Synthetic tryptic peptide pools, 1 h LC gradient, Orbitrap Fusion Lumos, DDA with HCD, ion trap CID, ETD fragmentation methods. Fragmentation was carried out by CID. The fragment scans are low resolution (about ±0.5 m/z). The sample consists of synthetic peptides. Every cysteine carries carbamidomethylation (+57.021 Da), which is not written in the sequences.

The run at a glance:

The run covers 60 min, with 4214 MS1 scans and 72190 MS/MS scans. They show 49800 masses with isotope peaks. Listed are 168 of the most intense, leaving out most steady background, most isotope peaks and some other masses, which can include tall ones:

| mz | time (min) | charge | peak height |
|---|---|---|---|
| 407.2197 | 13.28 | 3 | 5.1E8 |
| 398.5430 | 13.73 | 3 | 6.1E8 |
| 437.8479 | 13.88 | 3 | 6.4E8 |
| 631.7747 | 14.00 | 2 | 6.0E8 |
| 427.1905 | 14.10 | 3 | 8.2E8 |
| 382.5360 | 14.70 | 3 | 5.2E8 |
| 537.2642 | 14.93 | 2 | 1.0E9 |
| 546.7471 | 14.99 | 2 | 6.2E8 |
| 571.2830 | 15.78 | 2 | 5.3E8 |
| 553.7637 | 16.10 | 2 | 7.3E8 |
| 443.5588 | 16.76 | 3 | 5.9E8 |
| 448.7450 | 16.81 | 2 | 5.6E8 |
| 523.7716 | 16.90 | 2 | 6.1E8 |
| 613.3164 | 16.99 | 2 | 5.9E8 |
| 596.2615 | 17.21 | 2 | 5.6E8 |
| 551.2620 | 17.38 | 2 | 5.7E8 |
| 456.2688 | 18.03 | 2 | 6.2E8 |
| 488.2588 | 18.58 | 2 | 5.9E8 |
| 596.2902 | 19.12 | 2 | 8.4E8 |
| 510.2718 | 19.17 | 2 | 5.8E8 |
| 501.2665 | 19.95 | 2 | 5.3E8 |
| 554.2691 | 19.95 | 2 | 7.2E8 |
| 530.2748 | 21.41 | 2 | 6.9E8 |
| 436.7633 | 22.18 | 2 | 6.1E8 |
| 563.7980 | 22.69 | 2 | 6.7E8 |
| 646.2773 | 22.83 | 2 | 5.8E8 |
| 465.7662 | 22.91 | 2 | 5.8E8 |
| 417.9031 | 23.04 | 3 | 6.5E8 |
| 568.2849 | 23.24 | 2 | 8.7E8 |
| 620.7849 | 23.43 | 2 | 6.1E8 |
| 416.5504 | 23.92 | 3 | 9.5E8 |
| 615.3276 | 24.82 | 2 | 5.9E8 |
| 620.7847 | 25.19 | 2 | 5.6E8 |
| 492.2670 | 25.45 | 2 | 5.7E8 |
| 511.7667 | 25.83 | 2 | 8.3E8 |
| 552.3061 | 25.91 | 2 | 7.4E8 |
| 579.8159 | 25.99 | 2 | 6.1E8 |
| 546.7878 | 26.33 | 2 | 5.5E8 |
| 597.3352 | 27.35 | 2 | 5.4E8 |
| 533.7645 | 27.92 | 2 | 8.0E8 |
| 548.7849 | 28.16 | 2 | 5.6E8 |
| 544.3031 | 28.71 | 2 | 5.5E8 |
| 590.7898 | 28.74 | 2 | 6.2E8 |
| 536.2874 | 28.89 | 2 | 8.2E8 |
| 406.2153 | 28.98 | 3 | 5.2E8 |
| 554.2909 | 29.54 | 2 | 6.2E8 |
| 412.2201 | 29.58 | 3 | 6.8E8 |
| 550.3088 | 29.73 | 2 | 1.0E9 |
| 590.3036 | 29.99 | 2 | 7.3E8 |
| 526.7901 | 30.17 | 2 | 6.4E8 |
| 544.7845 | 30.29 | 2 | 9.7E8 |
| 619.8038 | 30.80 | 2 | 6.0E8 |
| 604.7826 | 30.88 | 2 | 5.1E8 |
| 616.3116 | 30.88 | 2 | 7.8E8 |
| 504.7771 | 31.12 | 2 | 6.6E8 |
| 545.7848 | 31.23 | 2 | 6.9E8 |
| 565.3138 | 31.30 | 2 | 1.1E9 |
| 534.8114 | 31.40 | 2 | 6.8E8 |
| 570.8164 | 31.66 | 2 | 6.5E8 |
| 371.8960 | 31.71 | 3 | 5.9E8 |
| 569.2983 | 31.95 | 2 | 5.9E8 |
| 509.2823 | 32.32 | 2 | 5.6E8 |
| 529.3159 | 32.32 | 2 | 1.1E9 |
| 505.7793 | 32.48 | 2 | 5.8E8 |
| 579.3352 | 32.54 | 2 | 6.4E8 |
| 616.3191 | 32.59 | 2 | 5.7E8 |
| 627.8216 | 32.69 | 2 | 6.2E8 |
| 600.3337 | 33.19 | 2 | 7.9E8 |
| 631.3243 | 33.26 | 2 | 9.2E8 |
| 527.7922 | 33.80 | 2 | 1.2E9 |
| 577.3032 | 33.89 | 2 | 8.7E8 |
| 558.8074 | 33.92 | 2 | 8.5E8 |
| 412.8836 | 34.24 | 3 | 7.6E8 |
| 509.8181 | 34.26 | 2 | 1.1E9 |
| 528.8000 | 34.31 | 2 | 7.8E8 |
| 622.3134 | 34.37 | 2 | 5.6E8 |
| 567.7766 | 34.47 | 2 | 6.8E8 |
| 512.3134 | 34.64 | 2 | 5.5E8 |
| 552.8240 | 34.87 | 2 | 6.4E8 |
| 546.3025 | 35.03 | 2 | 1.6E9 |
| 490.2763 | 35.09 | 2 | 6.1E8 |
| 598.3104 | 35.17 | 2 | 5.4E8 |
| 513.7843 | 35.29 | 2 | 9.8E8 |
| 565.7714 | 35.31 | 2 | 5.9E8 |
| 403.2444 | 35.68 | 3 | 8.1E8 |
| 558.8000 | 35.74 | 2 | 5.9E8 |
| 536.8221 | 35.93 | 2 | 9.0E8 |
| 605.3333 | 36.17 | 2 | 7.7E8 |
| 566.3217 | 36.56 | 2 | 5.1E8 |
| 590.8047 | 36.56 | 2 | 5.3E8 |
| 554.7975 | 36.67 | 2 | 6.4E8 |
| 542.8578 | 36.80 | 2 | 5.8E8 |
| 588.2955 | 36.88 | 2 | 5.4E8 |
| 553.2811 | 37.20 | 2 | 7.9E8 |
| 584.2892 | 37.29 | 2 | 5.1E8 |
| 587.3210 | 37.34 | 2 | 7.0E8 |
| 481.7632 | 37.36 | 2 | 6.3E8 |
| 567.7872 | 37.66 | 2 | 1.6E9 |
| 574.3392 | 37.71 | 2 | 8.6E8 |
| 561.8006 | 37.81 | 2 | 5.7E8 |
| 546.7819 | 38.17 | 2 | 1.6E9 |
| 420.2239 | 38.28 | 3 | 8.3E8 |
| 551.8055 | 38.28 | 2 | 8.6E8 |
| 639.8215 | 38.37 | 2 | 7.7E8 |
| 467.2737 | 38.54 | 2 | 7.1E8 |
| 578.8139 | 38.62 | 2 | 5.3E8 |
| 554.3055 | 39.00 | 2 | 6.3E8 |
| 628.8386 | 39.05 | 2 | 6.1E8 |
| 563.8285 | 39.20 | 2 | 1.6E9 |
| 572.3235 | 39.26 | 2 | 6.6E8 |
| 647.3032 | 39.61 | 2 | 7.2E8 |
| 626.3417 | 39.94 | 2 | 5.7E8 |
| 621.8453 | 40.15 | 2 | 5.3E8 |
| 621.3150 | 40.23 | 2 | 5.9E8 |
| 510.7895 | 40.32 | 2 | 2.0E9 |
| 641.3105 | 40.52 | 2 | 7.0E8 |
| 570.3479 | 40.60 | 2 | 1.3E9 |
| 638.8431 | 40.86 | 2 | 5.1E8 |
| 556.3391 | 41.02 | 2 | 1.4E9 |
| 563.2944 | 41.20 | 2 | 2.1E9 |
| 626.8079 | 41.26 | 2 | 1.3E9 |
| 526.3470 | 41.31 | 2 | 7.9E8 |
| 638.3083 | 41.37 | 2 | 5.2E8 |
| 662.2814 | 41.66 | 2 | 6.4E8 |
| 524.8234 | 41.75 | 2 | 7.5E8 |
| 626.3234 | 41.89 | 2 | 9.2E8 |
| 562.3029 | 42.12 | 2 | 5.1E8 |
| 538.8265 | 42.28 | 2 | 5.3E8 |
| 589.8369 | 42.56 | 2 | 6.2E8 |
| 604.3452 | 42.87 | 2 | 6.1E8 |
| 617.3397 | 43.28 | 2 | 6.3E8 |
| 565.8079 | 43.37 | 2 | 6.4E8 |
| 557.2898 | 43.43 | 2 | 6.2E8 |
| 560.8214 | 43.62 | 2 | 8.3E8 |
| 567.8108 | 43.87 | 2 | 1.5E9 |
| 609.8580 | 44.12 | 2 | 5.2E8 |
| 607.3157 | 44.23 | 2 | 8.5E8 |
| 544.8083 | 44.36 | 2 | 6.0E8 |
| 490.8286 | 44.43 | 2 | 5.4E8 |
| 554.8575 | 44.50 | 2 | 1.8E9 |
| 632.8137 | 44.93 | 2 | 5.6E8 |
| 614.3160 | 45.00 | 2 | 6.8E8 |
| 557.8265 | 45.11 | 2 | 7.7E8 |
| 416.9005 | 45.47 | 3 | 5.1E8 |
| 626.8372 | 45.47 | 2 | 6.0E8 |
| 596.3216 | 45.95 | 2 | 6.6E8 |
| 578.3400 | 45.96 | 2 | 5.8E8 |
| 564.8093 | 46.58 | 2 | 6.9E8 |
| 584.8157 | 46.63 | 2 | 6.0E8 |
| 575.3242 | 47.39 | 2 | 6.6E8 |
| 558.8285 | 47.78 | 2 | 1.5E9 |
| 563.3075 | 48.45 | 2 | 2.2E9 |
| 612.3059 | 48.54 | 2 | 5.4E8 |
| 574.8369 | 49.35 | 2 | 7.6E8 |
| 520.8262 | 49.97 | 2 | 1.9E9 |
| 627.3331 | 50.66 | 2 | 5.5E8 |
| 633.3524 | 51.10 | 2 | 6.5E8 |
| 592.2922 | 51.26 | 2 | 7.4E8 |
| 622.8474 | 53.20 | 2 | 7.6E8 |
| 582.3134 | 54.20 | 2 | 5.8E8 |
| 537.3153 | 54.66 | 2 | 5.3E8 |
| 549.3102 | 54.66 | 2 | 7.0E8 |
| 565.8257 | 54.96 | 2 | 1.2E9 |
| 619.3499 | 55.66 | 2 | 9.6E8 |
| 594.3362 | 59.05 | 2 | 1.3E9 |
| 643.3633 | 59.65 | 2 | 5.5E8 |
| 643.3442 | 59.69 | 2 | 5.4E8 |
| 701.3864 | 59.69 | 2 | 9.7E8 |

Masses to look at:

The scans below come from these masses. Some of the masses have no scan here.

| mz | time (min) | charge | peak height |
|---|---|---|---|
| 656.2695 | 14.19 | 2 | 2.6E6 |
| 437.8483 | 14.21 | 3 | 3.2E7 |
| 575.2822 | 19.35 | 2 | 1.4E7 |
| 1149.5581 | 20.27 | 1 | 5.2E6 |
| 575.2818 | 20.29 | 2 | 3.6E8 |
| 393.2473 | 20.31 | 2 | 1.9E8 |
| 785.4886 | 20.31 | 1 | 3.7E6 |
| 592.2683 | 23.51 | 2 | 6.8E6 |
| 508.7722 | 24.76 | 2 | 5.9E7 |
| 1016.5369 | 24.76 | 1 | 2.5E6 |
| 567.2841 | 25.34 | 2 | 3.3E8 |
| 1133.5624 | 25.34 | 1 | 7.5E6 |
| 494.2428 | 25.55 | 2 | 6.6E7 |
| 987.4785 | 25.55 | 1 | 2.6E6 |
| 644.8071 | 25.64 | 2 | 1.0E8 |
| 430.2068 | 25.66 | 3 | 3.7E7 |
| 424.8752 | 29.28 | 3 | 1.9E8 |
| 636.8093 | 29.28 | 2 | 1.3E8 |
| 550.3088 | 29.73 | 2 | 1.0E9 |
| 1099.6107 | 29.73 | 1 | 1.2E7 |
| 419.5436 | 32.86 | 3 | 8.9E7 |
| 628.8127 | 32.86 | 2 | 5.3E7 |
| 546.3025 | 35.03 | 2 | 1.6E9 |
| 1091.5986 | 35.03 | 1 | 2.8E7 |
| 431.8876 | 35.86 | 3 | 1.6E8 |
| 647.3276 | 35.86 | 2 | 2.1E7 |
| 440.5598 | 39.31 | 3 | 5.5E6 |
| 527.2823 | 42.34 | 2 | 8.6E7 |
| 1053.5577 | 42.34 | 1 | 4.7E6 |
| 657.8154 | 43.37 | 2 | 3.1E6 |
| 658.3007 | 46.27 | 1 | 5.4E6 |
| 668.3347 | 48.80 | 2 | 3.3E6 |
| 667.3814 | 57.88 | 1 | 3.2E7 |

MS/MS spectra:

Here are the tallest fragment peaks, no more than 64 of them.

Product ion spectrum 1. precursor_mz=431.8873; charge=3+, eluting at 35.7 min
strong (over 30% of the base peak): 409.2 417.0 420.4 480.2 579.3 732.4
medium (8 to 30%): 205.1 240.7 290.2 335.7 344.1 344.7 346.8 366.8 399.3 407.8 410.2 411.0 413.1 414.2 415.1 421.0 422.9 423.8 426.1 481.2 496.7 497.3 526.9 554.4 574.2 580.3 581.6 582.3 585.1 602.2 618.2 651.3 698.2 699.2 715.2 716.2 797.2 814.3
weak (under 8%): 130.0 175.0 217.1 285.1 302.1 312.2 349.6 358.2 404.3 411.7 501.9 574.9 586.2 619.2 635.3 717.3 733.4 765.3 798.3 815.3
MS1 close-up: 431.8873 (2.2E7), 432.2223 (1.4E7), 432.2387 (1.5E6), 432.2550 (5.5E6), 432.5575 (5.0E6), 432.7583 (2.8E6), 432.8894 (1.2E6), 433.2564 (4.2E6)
Fragment annotation:
175.0  y1
205.1  y3^2+
240.7  y4^2+
290.2  y5^2+
302.1  b2
312.2  y2
346.8  y6^2+
358.2  b5^2+
407.8  b6^2+
409.2  y3
410.2  y3 13C
426.1  precursor-18^3+
480.2  y4
481.2  y4 13C
496.7  y8^2+
554.4  y9^2+
579.3  y5
580.3  y5 13C
585.1  b4-17
602.2  b4
715.2  b5
716.2  b5 13C
814.3  b6
815.3  b6 13C
Peptide matches: {"WDNWIVAPHR": "secure, 99%"}

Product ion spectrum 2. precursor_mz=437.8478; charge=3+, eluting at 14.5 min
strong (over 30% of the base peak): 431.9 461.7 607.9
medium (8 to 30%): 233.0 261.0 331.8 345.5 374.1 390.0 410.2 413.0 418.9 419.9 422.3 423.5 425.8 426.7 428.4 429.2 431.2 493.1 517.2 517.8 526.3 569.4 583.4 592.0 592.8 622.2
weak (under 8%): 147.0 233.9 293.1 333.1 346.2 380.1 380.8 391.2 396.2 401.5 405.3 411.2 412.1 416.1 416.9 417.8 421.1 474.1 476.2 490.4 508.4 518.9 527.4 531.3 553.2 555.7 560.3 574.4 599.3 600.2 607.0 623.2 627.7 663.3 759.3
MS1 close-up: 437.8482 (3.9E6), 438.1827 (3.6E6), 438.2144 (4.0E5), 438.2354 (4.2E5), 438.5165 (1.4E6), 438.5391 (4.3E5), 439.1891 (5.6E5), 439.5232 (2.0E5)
Fragment annotation:
147.0  y1
233.0  a2
261.0  b2
333.1  y3
345.5  b5^2+
380.1  y6^2+
390.0  b3
391.2  b3 13C
410.2  b6^2+
431.9  precursor-18^3+
461.7  y7^2+
493.1  y4
526.3  y8^2+
553.2  b4
583.4  b9^2+
607.9  y9^2+
622.2  y5
623.2  y5 13C
759.3  y6
Peptide matches: {"PYEYHECGEK": "probable, 90%"}

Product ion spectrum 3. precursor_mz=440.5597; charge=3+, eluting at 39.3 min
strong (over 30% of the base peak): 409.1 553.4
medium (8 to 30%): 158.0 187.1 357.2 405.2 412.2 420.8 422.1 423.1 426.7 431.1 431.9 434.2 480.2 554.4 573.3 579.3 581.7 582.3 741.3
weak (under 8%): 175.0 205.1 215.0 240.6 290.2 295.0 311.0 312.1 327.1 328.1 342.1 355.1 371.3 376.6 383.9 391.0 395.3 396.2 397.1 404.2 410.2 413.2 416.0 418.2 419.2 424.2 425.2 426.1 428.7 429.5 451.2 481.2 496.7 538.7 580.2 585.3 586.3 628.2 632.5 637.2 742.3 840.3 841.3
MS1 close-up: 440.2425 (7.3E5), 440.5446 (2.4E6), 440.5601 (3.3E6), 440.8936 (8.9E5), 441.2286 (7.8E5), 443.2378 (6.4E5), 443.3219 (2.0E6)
Relative to scan 1, this peptide measures about 26.02 Da heavier. Recurring here: that scan's y1, y3, y4, y5, y5^2+ and y8^2+. Shifted by that mass, divided by the ion's charge: that scan's b4 to 628.2, b5 to 741.3, b6 to 840.3, b6^2+ to 420.8.
Fragment annotation:
158.0  y1-17
175.0  y1
290.2  y5^2+
409.1  y3
410.2  y3 13C
420.8  b6^2+
480.2  y4
481.2  y4 13C
496.7  y8^2+
573.3  b9^2+
579.3  y5
580.2  y5 13C
628.2  b4
741.3  b5
742.3  b5 13C
840.3  b6
841.3  b6 13C
Peptide matches: {"(+26)-WDNWIVAPHR": "probable, 85%"}

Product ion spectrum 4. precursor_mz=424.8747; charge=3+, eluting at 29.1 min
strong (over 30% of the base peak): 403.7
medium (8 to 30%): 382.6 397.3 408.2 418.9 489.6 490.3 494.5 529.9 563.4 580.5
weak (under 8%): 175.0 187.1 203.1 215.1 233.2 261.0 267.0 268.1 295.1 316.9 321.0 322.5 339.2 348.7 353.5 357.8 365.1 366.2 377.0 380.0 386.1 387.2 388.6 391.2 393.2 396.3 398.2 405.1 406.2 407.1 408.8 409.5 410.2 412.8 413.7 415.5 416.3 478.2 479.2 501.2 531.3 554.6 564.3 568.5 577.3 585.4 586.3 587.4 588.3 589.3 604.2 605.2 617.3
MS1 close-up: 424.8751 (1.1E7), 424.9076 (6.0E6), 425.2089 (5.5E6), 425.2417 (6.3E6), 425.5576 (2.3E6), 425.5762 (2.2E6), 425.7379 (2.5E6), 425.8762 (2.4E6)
Fragment annotation:
295.1  b2
365.1  y3
408.2  y7^2+
418.9  precursor-18^3+
478.2  y4
479.2  y4 13C
489.6  y8^2+
563.4  y9^2+
577.3  y5
Peptide matches: {"M(ox)FYTHVLMSK": "secure, 99%"}

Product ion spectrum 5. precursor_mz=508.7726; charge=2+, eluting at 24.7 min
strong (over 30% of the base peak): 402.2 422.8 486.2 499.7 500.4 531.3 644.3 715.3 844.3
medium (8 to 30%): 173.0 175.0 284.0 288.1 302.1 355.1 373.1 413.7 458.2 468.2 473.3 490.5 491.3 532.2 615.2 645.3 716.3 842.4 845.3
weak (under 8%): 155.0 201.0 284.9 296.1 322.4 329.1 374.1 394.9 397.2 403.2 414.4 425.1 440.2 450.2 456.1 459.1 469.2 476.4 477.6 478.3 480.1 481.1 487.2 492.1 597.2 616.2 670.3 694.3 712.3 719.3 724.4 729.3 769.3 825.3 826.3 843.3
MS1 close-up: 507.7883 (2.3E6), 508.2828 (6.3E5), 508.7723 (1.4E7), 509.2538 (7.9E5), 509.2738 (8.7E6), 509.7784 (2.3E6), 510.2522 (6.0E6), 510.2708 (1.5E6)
Fragment annotation:
155.0  b2-18
173.0  b2
175.0  y1
284.0  b3-18
288.1  y2
302.1  b3
355.1  b4-18
373.1  b4
374.1  b4 13C
402.2  y3
403.2  y3 13C
413.7  y7-18^2+
422.8  y7^2+
458.2  a5
468.2  b5-18
469.2  b5-18 13C
473.3  y8^2+
486.2  b5
487.2  b5 13C
499.7  precursor-18^2+
531.3  y4
532.2  y4 13C
597.2  b6-18
615.2  b6
616.2  b6 13C
644.3  y5
645.3  y5 13C
712.3  b7-17
715.3  y6
716.3  y6 13C
729.3  b7
825.3  b8-17
842.4  b8
843.3  b8 13C
844.3  y7
845.3  y7 13C
Peptide matches: {"ATEALENIR": "secure, 98%"}

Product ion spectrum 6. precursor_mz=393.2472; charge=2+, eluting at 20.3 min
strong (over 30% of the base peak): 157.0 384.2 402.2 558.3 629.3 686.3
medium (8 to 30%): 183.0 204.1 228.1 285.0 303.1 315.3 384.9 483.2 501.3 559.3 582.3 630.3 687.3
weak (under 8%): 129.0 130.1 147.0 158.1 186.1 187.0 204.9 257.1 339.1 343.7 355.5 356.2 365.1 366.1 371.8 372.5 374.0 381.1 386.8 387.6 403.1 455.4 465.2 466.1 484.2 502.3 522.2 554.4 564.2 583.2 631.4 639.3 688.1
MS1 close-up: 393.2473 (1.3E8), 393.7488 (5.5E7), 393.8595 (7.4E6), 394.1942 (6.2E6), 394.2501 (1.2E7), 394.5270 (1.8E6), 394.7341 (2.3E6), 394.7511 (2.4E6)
Fragment annotation:
147.0  y1
157.0  b2
186.1  y2-18
204.1  y2
228.1  b3
257.1  a4
285.0  b4 or y3-18
303.1  y3
315.3  y7^2+
343.7  y8^2+
356.2  a5
402.2  y4
403.1  y4 13C
465.2  b6-18
483.2  b6
501.3  y5
502.3  y5 13C
554.4  a7
558.3  y6
559.3  y6 13C
564.2  b7-18
582.3  b7
583.2  b7 13C
629.3  y7
630.3  y7 13C
639.3  b8
686.3  y8
687.3  y8 13C
Peptide matches: {"VGAGVVVGK": "secure, 99%"}

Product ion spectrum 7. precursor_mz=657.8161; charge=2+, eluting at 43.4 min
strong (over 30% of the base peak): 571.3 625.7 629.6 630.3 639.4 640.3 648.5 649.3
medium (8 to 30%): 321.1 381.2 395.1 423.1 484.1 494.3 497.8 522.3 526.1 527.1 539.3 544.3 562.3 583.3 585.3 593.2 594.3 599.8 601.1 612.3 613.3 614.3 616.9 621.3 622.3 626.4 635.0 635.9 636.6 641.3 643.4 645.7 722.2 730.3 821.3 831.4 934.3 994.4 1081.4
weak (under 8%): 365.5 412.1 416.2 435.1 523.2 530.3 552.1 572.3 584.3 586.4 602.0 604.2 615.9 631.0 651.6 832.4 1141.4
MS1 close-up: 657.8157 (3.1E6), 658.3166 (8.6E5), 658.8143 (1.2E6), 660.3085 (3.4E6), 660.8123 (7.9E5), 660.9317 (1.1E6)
Fragment annotation:
321.1  b2
381.2  y3
416.2  y7^2+
484.1  b3
494.3  y4
497.8  y8^2+
571.3  y9^2+
585.3  b4
593.2  y5
594.3  y5 13C
648.5  precursor-18^2+
722.2  b5
730.3  y6
821.3  b6
831.4  y7
832.4  y7 13C
934.3  b7
994.4  y8
1081.4  b8
1141.4  y9
Peptide matches: {"(ac)-MFYTHVLM(ox)SK": "secure, 99%"}

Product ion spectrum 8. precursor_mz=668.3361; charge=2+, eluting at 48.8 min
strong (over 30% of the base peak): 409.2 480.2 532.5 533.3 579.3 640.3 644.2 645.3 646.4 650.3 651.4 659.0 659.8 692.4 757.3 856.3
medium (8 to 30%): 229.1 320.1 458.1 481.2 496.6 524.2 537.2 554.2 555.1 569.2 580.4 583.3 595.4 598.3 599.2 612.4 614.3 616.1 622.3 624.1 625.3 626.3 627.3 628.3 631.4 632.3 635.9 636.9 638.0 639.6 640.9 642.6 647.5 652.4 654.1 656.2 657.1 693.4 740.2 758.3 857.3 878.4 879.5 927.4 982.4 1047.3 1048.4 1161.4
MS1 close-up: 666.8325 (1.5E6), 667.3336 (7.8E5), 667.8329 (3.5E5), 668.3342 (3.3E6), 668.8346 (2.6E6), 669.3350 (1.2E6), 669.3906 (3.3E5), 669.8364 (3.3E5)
Relative to scan 1, the neutral mass is about 42.02 Da heavier. Recurring here: that scan's y3, y4, y5 and y9^2+. Moved by the same mass: scan 1's b4 to 644.2, b5 to 757.3, b6 to 856.3.
Fragment annotation:
229.1  b1
409.2  y3
458.1  b3
480.2  y4
481.2  y4 13C
554.2  y9^2+
579.3  y5
580.4  y5 13C
616.1  a4
644.2  b4
645.3  b4 13C
659.0  precursor-18^2+
692.4  y6
693.4  y6 13C
740.2  b5-17
757.3  b5
758.3  b5 13C
856.3  b6
857.3  b6 13C
878.4  y7
879.5  y7 13C
927.4  b7
1161.4  b9
Peptide matches: {"(ac)-WDNWIVAPHR": "probable, 90%"}

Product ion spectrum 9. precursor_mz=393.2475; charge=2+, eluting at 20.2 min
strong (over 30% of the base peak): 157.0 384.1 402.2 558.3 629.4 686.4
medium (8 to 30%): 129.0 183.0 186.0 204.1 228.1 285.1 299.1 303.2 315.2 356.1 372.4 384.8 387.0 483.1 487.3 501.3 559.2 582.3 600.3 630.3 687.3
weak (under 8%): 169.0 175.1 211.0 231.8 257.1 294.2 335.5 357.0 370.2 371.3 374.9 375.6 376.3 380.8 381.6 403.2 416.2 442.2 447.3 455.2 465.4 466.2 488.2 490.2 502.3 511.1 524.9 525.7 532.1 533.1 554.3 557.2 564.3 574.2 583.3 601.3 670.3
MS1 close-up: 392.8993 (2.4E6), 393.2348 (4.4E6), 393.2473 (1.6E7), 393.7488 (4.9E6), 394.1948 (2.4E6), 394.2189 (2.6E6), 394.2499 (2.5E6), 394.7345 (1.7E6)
Same precursor as scan 6 and at about the same time. Shared peaks include that scan's y2, y3, y4, y5, y6, y7, y7^2+ and y8.
Fragment annotation:
129.0  a2 or y1-18
157.0  b2
186.0  y2-18
204.1  y2
228.1  b3
257.1  a4
285.1  b4 or y3-18
303.2  y3
315.2  y7^2+
356.1  a5
402.2  y4
403.2  y4 13C
455.2  a6
483.1  b6
501.3  y5
502.3  y5 13C
554.3  a7
558.3  y6
559.2  y6 13C
564.3  b7-18
582.3  b7
583.3  b7 13C
629.4  y7
630.3  y7 13C
686.4  y8
687.3  y8 13C
Peptide matches: {"VGAGVVVGK": "secure, 99%"}

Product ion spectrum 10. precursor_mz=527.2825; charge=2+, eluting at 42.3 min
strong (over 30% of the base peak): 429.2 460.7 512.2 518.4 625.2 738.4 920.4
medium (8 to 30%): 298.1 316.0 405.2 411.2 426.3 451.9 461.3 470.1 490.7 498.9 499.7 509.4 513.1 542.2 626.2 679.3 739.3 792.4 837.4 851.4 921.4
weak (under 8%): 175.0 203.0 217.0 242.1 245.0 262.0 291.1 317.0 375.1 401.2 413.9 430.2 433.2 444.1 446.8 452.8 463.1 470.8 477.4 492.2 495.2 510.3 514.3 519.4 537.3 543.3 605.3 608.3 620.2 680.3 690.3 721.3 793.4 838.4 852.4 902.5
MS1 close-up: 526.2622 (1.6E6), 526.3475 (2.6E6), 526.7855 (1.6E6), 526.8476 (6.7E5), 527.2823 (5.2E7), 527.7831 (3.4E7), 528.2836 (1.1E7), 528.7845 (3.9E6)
Fragment annotation:
175.0  a2
203.0  b2
245.0  y2-17
262.0  y2
298.1  b3-18
316.0  b3
375.1  y3
411.2  b4-18
426.3  y7^2+
429.2  b4
430.2  b4 13C
460.7  b8^2+ or y8-18^2+
512.2  y4
513.1  y4 13C
518.4  precursor-18^2+
542.2  b5
543.3  b5 13C
608.3  y5-17
625.2  y5
626.2  y5 13C
679.3  b6
680.3  b6 13C
721.3  y6-17
738.4  y6
739.3  y6 13C
792.4  b7
793.4  b7 13C
851.4  y7
852.4  y7 13C
902.5  b8-18
920.4  b8
Peptide matches: {"DSLLIHLQD": "secure, 99%"}

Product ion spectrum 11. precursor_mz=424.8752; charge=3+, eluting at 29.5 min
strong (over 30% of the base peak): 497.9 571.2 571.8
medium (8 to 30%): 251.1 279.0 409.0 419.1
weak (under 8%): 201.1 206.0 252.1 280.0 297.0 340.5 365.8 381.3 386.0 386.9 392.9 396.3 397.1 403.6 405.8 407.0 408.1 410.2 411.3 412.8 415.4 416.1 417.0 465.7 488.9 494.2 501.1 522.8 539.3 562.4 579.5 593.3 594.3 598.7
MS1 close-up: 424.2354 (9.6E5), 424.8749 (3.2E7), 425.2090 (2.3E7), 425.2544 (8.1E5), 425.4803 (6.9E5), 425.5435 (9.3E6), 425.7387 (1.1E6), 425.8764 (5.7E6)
Against scan 7, the neutral mass is about 42.01 Da lighter. Recurring here: that scan's y4, y5, y7^2+, y8^2+ and y9^2+. Moved by the same mass: scan 7's b2 to 279.0.
Fragment annotation:
251.1  a2
279.0  b2
340.5  b5^2+
365.8  y6^2+
416.1  y7^2+
419.1  precursor-18^3+
494.2  y4
497.9  y8^2+
571.2  y9^2+
593.3  y5
594.3  y5 13C
Peptide matches: {"MFYTHVLM(ox)SK": "secure, 99%"}

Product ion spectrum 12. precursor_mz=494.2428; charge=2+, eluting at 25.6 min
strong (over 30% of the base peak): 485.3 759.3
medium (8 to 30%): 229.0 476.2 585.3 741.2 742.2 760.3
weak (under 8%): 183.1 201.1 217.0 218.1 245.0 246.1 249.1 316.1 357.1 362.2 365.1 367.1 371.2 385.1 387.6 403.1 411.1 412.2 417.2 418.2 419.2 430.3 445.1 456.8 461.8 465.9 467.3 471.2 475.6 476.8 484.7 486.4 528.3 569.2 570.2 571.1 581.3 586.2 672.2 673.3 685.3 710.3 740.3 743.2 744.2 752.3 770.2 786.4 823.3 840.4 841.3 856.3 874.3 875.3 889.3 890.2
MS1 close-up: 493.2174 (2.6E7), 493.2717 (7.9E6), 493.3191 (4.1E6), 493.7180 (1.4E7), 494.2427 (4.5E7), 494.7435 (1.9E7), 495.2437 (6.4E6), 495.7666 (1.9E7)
Fragment annotation:
218.1  y2
229.0  b2
316.1  b3
365.1  y3
385.1  b4-18
485.3  precursor-18^2+
528.3  y4
585.3  y5
586.2  y5 13C
672.2  y6
673.3  y6 13C
741.2  y7-18
742.2  y7-17 or a7
759.3  y7
760.3  y7 13C
874.3  y8
875.3  y8 13C
Peptide matches: {"LDSSGYFAK": "secure, 99%"}

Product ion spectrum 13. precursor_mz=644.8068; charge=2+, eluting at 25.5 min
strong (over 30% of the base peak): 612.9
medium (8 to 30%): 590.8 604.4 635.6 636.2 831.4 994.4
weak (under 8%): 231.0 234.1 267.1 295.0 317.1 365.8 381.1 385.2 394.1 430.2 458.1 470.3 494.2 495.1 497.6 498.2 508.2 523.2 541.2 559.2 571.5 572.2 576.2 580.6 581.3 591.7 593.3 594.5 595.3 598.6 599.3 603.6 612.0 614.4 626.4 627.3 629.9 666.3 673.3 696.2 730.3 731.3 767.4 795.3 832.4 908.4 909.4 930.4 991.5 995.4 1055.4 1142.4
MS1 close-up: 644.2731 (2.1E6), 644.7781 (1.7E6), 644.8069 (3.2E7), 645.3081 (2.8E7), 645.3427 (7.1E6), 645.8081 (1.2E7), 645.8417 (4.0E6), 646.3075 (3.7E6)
Relative to scan 11, the neutral mass is about 16.00 Da heavier. The peaks in common include that scan's y4, y5 and y8^2+. Shifted by that mass: that scan's b2 to 295.0.
Fragment annotation:
234.1  y2
267.1  a2
295.0  b2
381.1  y3
458.1  b3
494.2  y4
495.1  y4 13C
497.6  y8^2+
593.3  y5
635.6  precursor-18^2+
696.2  b5
730.3  y6
731.3  y6 13C
767.4  a6
795.3  b6
831.4  y7
832.4  y7 13C
908.4  b7
909.4  b7 13C
994.4  y8
995.4  y8 13C
1055.4  b8
Peptide matches: {"M(ox)FYTHVLM(ox)SK": "secure, 99%"}

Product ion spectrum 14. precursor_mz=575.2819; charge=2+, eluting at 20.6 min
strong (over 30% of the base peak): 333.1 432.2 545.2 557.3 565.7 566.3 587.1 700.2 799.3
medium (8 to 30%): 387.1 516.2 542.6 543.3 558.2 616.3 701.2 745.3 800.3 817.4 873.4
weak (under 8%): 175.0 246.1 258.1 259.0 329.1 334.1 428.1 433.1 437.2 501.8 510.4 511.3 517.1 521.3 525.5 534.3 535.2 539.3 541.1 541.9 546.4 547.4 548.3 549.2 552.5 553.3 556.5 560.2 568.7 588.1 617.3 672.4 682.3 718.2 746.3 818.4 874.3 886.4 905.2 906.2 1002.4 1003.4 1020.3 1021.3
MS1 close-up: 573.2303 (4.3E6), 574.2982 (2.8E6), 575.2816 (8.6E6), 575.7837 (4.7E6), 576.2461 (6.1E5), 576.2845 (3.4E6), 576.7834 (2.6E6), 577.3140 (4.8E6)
Fragment annotation:
175.0  y1
246.1  y2
259.0  b2-18
333.1  y3
387.1  b3-18
432.2  y4
433.1  y4 13C
437.2  y8^2+
516.2  b4-18
545.2  y5
546.4  y5 13C
566.3  precursor-18^2+
587.1  b5-18
616.3  y6
617.3  y6 13C
700.2  b6-18
718.2  b6
745.3  y7
746.3  y7 13C
799.3  b7-18
817.4  b7
818.4  b7 13C
873.4  y8
874.3  y8 13C
886.4  b8-18
1002.4  y9-18
Peptide matches: {"EM(ox)QEALVSAR": "secure, 99%"}

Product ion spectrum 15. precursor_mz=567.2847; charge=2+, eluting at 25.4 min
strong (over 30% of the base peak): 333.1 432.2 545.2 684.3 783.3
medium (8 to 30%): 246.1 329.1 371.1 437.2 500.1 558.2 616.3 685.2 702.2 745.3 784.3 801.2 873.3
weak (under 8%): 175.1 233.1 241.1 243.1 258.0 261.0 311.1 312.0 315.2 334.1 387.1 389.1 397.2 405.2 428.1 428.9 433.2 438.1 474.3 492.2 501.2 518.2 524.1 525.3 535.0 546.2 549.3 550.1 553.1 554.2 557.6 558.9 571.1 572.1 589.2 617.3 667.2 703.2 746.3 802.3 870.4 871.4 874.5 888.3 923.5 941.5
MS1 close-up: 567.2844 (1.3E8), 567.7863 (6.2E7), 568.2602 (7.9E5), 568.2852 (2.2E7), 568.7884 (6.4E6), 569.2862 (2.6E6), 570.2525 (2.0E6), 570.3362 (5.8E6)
Compared with scan 14, this peptide measures about 15.99 Da lighter. The peaks in common include that scan's y2, y3, y4, y5, y6, y7, y8 and y8^2+. Moved by the same mass: that scan's b6 to 702.2, b7 to 801.2.
Fragment annotation:
175.1  y1
246.1  y2
333.1  y3
371.1  b3-18
389.1  b3
428.1  y8-18^2+
432.2  y4
433.2  y4 13C
437.2  y8^2+
500.1  b4-18
518.2  b4
545.2  y5
546.2  y5 13C
558.2  precursor-18^2+
571.1  b5-18
589.2  b5
616.3  y6
617.3  y6 13C
684.3  b6-18
702.2  b6
703.2  b6 13C
745.3  y7
746.3  y7 13C
783.3  b7-18
784.3  b7-18 13C
801.2  b7
802.3  b7 13C
870.4  b8-18
873.3  y8
874.5  y8 13C
888.3  b8
Peptide matches: {"EMQEALVSAR": "secure, 99%"}

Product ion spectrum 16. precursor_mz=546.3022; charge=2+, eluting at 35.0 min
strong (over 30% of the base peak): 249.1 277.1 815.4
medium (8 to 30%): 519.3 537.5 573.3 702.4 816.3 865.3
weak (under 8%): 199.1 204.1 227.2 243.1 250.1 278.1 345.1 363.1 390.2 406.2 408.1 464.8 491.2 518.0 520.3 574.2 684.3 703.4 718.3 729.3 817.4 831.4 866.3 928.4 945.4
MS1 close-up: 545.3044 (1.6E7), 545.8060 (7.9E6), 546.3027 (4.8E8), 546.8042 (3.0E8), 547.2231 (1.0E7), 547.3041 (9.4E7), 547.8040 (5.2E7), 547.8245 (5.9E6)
Fragment annotation:
249.1  a2
277.1  b2
363.1  y3
390.2  b3
408.1  y7^2+
491.2  a4
519.3  b4
520.3  b4 13C
537.5  precursor-18^2+
573.3  y5
574.2  y5 13C
684.3  y6-18
702.4  y6
703.4  y6 13C
729.3  b6
815.4  y7
816.3  y7 13C
945.4  b8
Peptide matches: {"YLLEPISEK": "secure, 99%"}

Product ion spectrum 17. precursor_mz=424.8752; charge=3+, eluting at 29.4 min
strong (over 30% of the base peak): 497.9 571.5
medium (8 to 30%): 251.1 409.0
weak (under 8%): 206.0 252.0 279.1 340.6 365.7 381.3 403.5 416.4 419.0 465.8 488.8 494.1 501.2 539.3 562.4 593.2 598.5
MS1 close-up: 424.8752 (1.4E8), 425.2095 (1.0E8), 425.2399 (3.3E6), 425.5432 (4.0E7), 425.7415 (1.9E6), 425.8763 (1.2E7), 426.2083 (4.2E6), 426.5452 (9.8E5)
Same precursor as scan 11 and at about the same time. The peaks in common include that scan's b2, y4, y5, y6^2+, y7^2+, y8^2+ and y9^2+.
Fragment annotation:
251.1  a2
279.1  b2
365.7  y6^2+
416.4  y7^2+
419.0  precursor-18^3+
494.1  y4
497.9  y8^2+
562.4  y9-18^2+
571.5  y9^2+
593.2  y5
Peptide matches: {"MFYTHVLM(ox)SK": "secure, 99%"}

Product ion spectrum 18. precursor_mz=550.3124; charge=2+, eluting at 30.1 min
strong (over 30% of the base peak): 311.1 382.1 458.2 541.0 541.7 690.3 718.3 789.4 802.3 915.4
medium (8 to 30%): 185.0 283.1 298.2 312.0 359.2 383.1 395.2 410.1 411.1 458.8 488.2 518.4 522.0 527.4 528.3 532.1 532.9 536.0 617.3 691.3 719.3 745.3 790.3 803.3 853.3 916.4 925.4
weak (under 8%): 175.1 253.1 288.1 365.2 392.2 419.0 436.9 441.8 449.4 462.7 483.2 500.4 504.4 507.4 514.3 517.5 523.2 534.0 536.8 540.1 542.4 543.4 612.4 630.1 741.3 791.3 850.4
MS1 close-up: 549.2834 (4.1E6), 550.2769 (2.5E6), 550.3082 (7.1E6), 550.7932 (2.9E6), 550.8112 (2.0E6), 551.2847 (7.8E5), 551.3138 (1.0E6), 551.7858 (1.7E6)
Fragment annotation:
175.1  y1
185.0  b2
288.1  y2
298.2  b3
359.2  y3
458.2  y8^2+
483.2  b5
488.2  y4
541.0  precursor-18^2+
612.4  b6
617.3  y5
741.3  b7
745.3  y6
802.3  y7
803.3  y7 13C
915.4  y8
916.4  y8 13C
925.4  b9
Peptide matches: {"AILGQEEALR": "probable, 90%"}

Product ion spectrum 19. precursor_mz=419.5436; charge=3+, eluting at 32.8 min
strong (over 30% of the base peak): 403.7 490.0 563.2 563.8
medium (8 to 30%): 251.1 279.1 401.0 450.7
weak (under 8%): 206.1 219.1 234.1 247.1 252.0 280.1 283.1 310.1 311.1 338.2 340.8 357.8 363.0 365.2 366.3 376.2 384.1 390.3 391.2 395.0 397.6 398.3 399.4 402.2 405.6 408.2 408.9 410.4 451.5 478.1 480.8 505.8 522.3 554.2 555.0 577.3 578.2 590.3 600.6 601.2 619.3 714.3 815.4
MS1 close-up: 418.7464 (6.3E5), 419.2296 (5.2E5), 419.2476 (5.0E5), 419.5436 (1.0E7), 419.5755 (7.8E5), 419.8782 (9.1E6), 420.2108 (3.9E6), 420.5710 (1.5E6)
Against scan 4, the neutral mass is about 15.99 Da lighter. Recurring here: scan 4's y4, y5, y7^2+, y8^2+ and y9^2+. Shifted by that mass: that scan's b2 to 279.1.
Fragment annotation:
251.1  a2
279.1  b2
340.8  b5^2+
357.8  y6^2+
408.2  y7^2+
478.1  y4
490.0  y8^2+
554.2  y9-18^2+
563.2  y9^2+
577.3  y5
578.2  y5 13C
815.4  y7
Peptide matches: {"MFYTHVLMSK": "secure, 99%"}

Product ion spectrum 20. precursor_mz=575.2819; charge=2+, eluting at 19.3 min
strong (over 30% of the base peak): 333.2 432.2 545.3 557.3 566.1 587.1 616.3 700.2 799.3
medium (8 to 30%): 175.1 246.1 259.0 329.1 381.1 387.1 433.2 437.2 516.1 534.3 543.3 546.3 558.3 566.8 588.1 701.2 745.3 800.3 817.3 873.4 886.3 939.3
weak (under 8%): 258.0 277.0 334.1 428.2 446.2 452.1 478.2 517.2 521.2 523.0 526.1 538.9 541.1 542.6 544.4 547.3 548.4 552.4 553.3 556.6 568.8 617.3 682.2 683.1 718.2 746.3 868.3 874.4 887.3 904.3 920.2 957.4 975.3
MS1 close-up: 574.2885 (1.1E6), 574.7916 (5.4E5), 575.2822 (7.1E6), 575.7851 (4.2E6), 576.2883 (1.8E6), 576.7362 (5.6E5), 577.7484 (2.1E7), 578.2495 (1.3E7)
Same precursor as scan 14. Shared peaks include that scan's y2, y3, y4, y5, y6, y7, y8 and y8^2+.
Fragment annotation:
175.1  y1
246.1  y2
259.0  b2-18
277.0  b2
333.2  y3
387.1  b3-18
432.2  y4
433.2  y4 13C
437.2  y8^2+
516.1  b4-18
534.3  b4
545.3  y5
546.3  y5 13C
566.1  precursor-18^2+
587.1  b5-18
616.3  y6
617.3  y6 13C
700.2  b6-18
718.2  b6
745.3  y7
746.3  y7 13C
799.3  b7-18
817.3  b7
873.4  y8
874.4  y8 13C
886.3  b8-18
904.3  b8
957.4  b9-18
975.3  b9
Peptide matches: {"EM(ox)QEALVSAR": "secure, 99%"}

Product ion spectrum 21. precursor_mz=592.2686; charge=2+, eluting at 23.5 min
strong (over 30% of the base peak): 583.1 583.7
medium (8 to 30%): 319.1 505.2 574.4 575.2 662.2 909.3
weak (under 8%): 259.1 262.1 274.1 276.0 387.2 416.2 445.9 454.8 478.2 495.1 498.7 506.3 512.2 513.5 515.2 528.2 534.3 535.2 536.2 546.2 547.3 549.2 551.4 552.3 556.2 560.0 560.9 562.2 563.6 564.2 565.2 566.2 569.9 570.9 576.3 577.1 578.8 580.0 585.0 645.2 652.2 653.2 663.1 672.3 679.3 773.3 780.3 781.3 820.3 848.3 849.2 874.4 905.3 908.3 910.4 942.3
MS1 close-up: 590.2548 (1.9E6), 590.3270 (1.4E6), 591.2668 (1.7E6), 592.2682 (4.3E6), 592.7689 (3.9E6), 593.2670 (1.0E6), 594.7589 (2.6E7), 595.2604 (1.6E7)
Fragment annotation:
262.1  y2
276.0  b2
319.1  y3
387.2  b3-17
505.2  y4
506.3  y4 13C
515.2  b4-17
528.2  y8^2+
583.1  precursor-18^2+
652.2  y5
653.2  y5 13C
662.2  b5-17
663.1  b5-17 13C
780.3  y6
781.3  y6 13C
848.3  b6-17
849.2  b6-17 13C
908.3  y7
Peptide matches: {"QFQQM(ox)WGSR": "secure, 99%"}

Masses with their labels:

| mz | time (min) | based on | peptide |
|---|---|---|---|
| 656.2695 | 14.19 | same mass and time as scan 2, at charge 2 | PYEYHECGEK |
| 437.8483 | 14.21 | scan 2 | PYEYHECGEK |
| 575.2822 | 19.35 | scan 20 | EM(ox)QEALVSAR |
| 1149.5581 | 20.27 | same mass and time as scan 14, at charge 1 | EM(ox)QEALVSAR |
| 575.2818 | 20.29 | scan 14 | EM(ox)QEALVSAR |
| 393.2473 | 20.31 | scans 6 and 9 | VGAGVVVGK |
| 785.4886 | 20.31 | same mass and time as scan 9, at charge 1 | VGAGVVVGK |
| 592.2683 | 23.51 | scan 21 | QFQQM(ox)WGSR |
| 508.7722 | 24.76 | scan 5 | ATEALENIR |
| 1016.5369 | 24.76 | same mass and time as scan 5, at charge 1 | ATEALENIR |
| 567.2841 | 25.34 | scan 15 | EMQEALVSAR |
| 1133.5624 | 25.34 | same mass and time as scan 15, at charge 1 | EMQEALVSAR |
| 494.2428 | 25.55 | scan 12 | LDSSGYFAK |
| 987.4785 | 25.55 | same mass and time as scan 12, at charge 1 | LDSSGYFAK |
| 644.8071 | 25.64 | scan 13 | M(ox)FYTHVLM(ox)SK |
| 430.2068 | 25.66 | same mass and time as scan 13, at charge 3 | M(ox)FYTHVLM(ox)SK |
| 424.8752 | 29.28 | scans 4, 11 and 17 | MFYTHVLM(ox)SK |
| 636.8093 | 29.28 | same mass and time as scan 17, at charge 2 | MFYTHVLM(ox)SK |
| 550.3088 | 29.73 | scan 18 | AILGQEEALR |
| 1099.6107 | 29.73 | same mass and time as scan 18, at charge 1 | AILGQEEALR |
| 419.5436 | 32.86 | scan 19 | MFYTHVLMSK |
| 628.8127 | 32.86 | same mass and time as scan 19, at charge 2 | MFYTHVLMSK |
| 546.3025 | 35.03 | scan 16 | YLLEPISEK |
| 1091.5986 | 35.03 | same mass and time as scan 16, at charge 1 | YLLEPISEK |
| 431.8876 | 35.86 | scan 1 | WDNWIVAPHR |
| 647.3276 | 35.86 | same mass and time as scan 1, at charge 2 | WDNWIVAPHR |
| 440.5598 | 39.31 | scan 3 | (+26)-WDNWIVAPHR |
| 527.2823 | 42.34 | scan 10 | DSLLIHLQD |
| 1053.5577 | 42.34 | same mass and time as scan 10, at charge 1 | DSLLIHLQD |
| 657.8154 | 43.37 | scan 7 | (ac)-MFYTHVLM(ox)SK |
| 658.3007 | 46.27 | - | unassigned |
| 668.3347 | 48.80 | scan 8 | (ac)-WDNWIVAPHR |
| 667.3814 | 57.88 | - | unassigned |